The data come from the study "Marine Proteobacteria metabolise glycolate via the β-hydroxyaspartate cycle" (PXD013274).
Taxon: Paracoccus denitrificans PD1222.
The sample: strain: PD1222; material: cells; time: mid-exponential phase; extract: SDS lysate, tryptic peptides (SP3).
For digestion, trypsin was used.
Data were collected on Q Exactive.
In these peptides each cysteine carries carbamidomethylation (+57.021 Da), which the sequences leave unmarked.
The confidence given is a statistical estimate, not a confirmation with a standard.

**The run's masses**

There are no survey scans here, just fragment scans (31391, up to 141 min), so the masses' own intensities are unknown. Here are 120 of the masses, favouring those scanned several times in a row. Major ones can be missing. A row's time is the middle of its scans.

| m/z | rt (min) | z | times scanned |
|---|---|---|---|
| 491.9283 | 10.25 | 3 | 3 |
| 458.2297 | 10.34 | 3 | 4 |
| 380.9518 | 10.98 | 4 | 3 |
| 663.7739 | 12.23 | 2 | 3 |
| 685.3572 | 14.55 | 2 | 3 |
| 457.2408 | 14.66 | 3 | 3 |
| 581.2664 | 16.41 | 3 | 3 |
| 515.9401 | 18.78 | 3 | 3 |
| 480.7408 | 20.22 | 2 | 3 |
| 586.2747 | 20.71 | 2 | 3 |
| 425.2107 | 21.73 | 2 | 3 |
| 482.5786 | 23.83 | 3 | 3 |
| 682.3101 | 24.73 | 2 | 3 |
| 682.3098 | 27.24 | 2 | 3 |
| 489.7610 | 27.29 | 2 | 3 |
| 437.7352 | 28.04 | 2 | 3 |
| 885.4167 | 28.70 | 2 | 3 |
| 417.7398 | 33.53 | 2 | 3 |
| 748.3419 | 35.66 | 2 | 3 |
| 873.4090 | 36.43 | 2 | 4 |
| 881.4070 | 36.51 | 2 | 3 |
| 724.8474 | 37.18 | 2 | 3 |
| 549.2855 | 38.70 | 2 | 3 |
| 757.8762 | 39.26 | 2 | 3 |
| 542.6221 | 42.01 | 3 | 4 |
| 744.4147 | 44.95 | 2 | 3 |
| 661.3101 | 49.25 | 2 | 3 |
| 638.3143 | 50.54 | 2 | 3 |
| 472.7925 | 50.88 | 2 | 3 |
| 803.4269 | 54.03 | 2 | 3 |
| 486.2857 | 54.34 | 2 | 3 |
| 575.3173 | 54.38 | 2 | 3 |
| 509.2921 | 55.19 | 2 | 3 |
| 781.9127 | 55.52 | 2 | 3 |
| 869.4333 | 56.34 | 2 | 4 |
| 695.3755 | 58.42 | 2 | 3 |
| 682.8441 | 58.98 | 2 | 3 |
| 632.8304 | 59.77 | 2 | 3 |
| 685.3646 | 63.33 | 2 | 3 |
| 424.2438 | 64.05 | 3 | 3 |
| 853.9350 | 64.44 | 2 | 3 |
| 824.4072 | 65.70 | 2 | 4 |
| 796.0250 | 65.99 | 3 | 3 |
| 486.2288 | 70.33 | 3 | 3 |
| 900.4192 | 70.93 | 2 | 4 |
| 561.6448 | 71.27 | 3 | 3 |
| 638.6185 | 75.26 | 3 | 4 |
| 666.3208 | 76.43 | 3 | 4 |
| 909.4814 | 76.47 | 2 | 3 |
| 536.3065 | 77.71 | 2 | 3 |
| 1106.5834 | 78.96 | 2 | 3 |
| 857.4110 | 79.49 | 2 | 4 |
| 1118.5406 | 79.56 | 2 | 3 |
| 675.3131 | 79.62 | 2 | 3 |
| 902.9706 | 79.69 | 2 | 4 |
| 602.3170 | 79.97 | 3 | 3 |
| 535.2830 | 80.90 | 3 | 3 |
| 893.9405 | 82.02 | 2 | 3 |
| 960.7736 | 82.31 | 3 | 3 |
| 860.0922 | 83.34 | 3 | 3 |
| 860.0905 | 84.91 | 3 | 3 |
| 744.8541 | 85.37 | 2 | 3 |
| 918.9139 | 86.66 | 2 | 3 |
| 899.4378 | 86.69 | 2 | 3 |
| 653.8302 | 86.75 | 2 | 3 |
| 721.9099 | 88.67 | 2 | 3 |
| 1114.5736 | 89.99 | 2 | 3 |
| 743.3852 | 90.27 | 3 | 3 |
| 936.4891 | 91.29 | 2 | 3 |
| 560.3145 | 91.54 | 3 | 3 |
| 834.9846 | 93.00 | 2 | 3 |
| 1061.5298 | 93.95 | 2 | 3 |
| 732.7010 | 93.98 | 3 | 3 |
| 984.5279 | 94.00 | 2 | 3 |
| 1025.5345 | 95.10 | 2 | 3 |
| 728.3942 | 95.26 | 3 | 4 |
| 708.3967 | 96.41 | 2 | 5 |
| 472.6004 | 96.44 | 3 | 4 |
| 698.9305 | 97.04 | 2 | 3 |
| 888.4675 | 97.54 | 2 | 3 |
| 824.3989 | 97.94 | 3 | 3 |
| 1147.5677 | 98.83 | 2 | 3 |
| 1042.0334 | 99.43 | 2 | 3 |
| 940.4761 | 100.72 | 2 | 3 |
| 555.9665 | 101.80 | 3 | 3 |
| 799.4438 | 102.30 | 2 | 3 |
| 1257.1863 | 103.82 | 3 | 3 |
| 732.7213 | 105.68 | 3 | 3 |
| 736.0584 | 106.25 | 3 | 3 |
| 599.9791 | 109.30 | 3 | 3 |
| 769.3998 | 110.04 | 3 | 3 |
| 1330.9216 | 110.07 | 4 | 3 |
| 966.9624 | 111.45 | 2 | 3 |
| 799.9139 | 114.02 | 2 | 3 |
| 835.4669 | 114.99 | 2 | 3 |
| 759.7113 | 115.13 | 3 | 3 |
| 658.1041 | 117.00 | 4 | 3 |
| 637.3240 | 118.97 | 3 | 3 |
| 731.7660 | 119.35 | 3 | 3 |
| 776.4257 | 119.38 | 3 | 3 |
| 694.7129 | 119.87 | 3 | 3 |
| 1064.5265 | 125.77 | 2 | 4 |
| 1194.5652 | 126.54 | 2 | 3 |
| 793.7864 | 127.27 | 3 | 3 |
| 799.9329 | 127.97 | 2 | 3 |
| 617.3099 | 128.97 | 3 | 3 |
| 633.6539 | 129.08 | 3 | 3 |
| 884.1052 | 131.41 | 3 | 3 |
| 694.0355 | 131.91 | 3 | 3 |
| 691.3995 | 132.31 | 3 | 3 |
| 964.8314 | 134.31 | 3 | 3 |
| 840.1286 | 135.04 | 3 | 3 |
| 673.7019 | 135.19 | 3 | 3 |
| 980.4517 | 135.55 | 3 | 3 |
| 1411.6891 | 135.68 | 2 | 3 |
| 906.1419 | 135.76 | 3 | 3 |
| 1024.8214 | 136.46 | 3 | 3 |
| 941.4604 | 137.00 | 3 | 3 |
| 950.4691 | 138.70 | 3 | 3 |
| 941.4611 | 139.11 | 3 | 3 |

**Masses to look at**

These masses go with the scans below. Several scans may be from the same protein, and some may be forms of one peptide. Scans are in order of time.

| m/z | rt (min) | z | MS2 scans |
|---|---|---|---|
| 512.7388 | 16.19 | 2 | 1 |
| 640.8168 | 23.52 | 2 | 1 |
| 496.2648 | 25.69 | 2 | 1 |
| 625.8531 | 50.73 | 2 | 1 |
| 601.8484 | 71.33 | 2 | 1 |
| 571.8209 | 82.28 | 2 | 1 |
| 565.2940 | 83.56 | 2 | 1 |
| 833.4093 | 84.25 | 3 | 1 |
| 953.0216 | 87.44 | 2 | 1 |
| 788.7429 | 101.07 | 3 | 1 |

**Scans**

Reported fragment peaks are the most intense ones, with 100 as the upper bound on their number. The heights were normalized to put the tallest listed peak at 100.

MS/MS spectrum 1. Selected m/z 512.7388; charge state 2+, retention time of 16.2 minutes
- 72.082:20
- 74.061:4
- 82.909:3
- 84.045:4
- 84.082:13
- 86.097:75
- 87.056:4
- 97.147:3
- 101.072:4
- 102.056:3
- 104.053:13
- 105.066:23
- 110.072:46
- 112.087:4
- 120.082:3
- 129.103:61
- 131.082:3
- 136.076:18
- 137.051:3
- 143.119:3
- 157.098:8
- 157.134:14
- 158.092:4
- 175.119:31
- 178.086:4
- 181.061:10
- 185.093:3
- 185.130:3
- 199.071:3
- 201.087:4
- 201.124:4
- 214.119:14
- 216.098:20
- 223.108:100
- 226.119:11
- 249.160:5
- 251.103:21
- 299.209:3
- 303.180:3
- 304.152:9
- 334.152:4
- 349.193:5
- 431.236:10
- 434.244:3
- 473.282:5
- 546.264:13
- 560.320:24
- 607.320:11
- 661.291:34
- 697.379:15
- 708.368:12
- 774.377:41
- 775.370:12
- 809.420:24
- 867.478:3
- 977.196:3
Fragment ions:
84.05  imm Q-NH3
86.10  imm L/I
101.07  imm Q
112.09  imm R-NH3
136.08  imm Y
158.09  y1-NH3
175.12  y1
223.11  a2
251.10  b2
303.18  y2
431.24  y3
546.26  y4
661.29  y5
774.38  y6
Possible peptides:
#1 SYIDDQQR - 0.99
Likely interfering peptide: GVGLHSGAAVR, charge 2, m/z 512.29; its peaks: b2 157.10, b3 214.12, y5 473.28, y6 560.32, y7 697.38, y9 867.48

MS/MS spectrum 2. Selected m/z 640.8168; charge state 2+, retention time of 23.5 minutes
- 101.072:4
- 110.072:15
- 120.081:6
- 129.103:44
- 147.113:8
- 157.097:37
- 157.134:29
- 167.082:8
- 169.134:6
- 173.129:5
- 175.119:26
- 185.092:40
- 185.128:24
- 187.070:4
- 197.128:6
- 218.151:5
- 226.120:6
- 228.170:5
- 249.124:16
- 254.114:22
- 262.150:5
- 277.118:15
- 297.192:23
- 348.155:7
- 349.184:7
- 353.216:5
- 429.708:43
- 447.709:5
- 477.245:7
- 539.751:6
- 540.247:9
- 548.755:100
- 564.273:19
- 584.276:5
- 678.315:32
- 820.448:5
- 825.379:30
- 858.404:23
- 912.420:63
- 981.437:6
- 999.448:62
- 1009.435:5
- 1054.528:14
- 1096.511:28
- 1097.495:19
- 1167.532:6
Fragment ions:
101.07  imm Q
120.08  imm F
157.10  internal PS-CO
157.13  a2
167.08  internal PS-H2O
175.12  y1
185.09  internal PS
185.13  b2
262.15  y2
349.18  y3
447.71  y8-H2O 2+
477.25  y4
539.75  y10-H2O 2+
540.25  y10-NH3 2+
548.76  y10 2+
564.27  y5
584.28  y11 2+
678.32  y6
825.38  y7
912.42  y8
981.44  y9-H2O
999.45  y9
1096.51  y10
1167.53  y11
Possible peptides:
#1 LAPSSFNSQSSR - 0.99

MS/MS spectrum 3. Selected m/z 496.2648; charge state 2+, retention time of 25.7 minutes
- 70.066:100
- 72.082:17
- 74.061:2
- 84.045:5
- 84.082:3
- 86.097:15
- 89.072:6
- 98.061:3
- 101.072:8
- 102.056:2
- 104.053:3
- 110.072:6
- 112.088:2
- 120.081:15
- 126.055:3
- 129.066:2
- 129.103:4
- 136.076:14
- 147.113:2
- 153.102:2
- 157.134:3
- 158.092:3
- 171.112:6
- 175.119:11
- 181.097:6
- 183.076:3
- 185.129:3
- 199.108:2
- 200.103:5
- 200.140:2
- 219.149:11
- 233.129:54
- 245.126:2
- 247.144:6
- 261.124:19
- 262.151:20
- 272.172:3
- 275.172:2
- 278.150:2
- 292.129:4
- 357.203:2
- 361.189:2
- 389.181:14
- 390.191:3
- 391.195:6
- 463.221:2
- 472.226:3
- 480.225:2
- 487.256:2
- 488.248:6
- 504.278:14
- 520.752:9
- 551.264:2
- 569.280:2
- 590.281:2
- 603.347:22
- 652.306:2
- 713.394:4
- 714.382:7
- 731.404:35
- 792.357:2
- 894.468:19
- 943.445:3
Fragment ions:
70.07  imm P
72.08  imm V
84.05  imm E-H2O
86.10  imm L/I
101.07  imm Q
102.06  imm E
112.09  imm R-NH3
136.08  imm Y
158.09  y1-NH3
175.12  y1
233.13  a2
245.13  y2-NH3
261.12  b2
262.15  y2
292.13  internal YQ
357.20  y6-H2O 2+
361.19  a3
389.18  b3
391.20  y3
487.26  parent-H2O 2+
488.25  b4
504.28  y4
603.35  y5
713.39  y6-H2O
714.38  y6-NH3
731.40  y6
894.47  y7
Possible peptides:
#1 PYQVIESR - 0.90

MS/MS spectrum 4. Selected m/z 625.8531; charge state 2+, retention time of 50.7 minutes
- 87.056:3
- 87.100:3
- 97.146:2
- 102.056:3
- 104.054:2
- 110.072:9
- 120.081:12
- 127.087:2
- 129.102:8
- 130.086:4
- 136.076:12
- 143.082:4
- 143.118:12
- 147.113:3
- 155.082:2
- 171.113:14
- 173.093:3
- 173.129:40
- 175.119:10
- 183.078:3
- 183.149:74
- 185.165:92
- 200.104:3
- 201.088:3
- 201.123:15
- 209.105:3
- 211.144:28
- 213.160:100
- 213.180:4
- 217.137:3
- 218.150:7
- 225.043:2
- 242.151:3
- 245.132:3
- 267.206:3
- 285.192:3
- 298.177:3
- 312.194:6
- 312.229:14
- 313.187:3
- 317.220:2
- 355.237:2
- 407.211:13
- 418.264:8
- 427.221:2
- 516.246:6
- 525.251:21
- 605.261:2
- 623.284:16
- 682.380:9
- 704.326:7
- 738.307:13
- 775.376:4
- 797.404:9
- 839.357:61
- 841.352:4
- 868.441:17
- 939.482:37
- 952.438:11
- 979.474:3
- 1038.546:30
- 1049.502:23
Fragment ions:
129.10  y1-H2O
130.09  y1-NH3
136.08  imm Y
143.08  internal AA
143.12  internal VA-CO
147.11  y1
171.11  internal VA
185.17  a2
201.12  y2-NH3
213.16  b2
218.15  y2
242.15  internal VAA
312.23  b3
317.22  y3
355.24  internal LVAA
418.26  y4
682.38  y6
797.40  y7
868.44  y8
939.48  y9
1038.55  y10
Possible peptides:
#1 VLVAADYTTVAK - 0.90
Likely interfering peptide: SLPITDTDMTR, charge 2, m/z 625.31; its peaks: y1 175.12, b3 298.18, y3 407.21, y5 623.28, y6 738.31, y7 839.36, y8 952.44

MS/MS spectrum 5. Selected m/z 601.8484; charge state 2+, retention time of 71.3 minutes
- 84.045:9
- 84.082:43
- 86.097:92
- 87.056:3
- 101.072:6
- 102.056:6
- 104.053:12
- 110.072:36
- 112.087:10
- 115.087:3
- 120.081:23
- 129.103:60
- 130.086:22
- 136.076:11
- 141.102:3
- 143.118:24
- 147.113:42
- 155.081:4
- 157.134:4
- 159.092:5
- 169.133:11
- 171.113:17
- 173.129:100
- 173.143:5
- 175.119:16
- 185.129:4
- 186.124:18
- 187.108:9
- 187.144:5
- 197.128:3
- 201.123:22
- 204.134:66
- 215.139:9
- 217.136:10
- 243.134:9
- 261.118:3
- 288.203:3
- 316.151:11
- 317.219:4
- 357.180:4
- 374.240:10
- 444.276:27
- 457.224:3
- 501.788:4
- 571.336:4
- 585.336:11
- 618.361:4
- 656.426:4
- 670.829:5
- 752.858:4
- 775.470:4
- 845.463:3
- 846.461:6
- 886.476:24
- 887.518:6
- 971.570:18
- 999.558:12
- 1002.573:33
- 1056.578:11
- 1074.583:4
Fragment ions:
84.08  imm K-NH3
86.10  imm L/I
112.09  imm R-NH3
120.08  imm F
129.10  y1-H2O
130.09  y1-NH3
143.12  internal GI-CO
147.11  y1
171.11  internal GI
173.13  a2
186.12  y2-H2O
187.11  y2-NH3
201.12  b2
204.13  y2
316.15  b3
317.22  y3
374.24  y4
444.28  y8 2+
501.79  y9 2+
585.34  b5
618.36  y6
886.48  b8
971.57  a9
999.56  b9
1002.57  y9
1056.58  b10
Possible peptides:
#1 SIDLRPFGIGK - 0.99

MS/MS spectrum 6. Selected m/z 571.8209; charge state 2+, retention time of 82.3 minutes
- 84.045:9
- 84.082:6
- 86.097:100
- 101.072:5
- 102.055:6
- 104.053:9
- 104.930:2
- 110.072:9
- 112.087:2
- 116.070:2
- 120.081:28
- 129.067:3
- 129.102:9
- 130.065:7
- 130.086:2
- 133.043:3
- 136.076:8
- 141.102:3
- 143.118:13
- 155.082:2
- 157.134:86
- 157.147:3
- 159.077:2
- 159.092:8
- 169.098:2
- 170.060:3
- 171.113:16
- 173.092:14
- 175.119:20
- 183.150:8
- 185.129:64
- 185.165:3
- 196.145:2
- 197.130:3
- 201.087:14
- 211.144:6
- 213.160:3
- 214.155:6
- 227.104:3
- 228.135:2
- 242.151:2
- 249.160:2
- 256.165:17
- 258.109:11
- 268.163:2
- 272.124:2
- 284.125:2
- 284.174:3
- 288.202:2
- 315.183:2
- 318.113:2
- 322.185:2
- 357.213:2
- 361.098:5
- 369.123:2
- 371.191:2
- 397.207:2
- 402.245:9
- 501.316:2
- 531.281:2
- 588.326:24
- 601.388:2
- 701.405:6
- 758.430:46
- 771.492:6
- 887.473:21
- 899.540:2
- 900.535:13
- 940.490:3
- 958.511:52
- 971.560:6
Fragment ions:
84.05  imm E-H2O
86.10  imm L/I
102.06  imm E
112.09  imm R-NH3
143.12  internal GL-CO
157.13  a2
159.09  imm W
171.11  internal GL
173.09  internal AE-CO
175.12  y1
185.13  b2
201.09  internal AE
228.14  internal NL
256.17  b3
258.11  internal AEG
288.20  y2
371.19  internal LAEG
402.25  y3
588.33  y4
701.41  y5
758.43  y6
887.47  y7
940.49  y8-H2O
958.51  y8
Possible peptides:
#1 ALAEGLWNLR - 0.99

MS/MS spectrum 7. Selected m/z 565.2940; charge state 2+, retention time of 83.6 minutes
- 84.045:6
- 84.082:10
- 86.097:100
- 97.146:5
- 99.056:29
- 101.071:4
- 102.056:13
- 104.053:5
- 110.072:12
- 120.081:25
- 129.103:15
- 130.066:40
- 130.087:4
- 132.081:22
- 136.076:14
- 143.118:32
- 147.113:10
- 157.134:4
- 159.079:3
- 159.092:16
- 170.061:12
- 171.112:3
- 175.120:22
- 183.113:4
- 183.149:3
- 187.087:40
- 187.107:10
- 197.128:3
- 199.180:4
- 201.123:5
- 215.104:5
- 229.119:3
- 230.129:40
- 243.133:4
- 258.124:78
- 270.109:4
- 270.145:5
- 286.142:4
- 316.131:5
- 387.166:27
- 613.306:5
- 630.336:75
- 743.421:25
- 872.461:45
Fragment ions:
84.05  imm E-H2O
86.10  imm L/I
102.06  imm E
159.09  imm W
175.12  y1
230.13  a2
243.13  internal EL
258.12  b2
270.15  internal PAT
316.13  internal WE
387.17  b3
613.31  y5-NH3
630.34  y5
743.42  y6
872.46  y7
Possible peptides:
#1 AWELPATWR - 0.98

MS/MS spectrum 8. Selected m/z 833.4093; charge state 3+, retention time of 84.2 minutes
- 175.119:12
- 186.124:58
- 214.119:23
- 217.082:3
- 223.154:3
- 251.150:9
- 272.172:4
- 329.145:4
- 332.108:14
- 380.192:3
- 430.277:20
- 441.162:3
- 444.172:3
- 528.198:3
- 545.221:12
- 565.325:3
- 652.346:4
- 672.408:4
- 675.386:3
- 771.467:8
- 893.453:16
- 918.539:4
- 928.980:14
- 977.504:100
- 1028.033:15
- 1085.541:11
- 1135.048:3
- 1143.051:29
Fragment ions:
175.12  y1
186.12  a2
214.12  b2
217.08  internal DT
329.15  b3
332.11  internal DDT
430.28  y4
444.17  b4
528.20  b5-NH3
545.22  b5
893.45  y18 2+
928.98  y19 2+
977.50  y20 2+
1028.03  y21 2+
1085.54  y22 2+
1143.05  y23 2+
Possible peptides:
#1 NVDDTPAGGGAGMVIRPDVMDAALR - 0.90

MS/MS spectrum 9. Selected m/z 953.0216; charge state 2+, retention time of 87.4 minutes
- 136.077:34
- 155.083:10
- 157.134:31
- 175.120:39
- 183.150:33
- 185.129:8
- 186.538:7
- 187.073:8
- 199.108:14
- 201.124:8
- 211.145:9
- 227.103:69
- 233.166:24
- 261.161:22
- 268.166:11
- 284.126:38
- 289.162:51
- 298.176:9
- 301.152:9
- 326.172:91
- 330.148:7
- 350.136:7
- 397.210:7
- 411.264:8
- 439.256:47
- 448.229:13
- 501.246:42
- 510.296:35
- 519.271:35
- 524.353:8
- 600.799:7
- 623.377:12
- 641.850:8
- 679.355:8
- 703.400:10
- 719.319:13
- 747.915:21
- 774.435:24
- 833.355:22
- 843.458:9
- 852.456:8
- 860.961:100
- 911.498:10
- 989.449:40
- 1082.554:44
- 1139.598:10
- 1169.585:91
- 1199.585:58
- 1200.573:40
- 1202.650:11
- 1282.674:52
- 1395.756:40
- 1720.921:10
Fragment ions:
157.13  a2
175.12  y1
183.15  internal IP-CO
185.13  b2
199.11  internal PE-CO
201.12  internal LS
211.15  internal IP
227.10  internal PE
326.17  internal PEV
439.26  internal IPEV
448.23  y3
510.30  b5
519.27  y4
623.38  b6
703.40  y6
747.92  y14 2+
774.44  y7
852.46  y16-NH3 2+
860.96  y16 2+
911.50  y8
1082.55  y10
1169.59  y11
1202.65  b12
1282.67  y12
1395.76  y13
1720.92  y16
Possible peptides:
#1 AIPEVLLSGNHAAIASWR - 0.99

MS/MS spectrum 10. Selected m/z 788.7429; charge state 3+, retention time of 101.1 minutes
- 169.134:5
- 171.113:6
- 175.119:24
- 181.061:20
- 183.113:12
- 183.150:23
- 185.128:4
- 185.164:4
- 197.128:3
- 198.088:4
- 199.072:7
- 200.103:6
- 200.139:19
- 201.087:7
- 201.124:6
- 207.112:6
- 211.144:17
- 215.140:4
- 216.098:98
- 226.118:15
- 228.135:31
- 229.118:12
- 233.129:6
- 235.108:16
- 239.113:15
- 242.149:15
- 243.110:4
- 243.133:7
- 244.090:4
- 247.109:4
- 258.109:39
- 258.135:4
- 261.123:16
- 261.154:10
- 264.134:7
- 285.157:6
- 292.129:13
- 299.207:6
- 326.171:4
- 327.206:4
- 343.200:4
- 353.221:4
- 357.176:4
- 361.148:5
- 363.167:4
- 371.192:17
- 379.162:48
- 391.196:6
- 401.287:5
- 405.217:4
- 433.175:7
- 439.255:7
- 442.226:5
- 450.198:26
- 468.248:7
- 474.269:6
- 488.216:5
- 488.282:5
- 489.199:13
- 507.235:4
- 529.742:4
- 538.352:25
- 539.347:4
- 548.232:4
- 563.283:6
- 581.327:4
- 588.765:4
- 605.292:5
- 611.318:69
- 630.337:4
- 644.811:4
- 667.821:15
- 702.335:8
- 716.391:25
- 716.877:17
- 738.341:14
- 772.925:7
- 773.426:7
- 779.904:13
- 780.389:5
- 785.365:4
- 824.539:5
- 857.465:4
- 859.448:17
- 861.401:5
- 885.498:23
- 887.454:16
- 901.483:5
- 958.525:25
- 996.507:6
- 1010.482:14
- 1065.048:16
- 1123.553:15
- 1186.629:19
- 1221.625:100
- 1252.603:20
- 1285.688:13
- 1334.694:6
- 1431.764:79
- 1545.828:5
Fragment ions:
171.11  internal LG
175.12  y1
183.15  internal LP-CO
185.13  internal AL
198.09  b2-H2O
199.07  b2-NH3
201.09  internal AE
201.12  internal EV-CO
207.11  internal YA-CO
211.14  internal LP
215.14  internal EL-CO
216.10  b2
226.12  internal PQ
229.12  internal EV
235.11  internal YA
242.15  internal ALG
243.13  internal EL
258.11  internal GAE
264.13  internal QY-CO
292.13  internal QY
361.15  b3-H2O
363.17  internal QYA
371.19  internal LGAE
379.16  b3
401.29  y3
433.18  b4-NH3
450.20  b4
538.35  y4
563.28  b5
611.32  y10 2+
716.39  y12 2+
772.93  y13 2+
773.43  y13 2+ isotope
901.48  y16 2+
996.51  y8
1221.63  y10
1334.69  y11
1431.76  y12
Possible peptides:
#1 SQYALGAELPLPQDEVDHLIR - 0.99

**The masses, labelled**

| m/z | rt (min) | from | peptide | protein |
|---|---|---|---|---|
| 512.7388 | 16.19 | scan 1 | SYIDDQQR | Nitroreductase domain-containing protein (A1BC33) |
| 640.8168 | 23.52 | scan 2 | LAPSSFNSQSSR | Nitroreductase domain-containing protein (A1BC33) |
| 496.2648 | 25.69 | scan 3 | PYQVIESR | - |
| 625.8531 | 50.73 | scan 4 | VLVAADYTTVAK | - |
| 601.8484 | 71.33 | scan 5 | SIDLRPFGIGK | trmD |
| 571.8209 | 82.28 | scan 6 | ALAEGLWNLR | trmD |
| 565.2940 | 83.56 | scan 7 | AWELPATWR | Nitroreductase domain-containing protein (A1BC33) |
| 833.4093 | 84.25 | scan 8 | NVDDTPAGGGAGMVIRPDVMDAALR | trmD |
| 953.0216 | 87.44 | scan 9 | AIPEVLLSGNHAAIASWR | trmD |
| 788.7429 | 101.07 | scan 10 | SQYALGAELPLPQDEVDHLIR | Nitroreductase domain-containing protein (A1BC33) |

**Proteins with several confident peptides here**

- Scans 1, 2, 7 and 10: 4 peptides of Nitroreductase domain-containing protein (Pden_5017, A1BC33). These scans cover residues 10-30, 35-46, 157-165 and 183-190 of its 195 residues.
- Scans 5, 6, 8 and 9: 4 peptides of tRNA (guanine-N(1)-)-methyltransferase (trmD, A1B8V5). These scans cover residues 56-76, 79-103 and 221-238 of its 289 residues.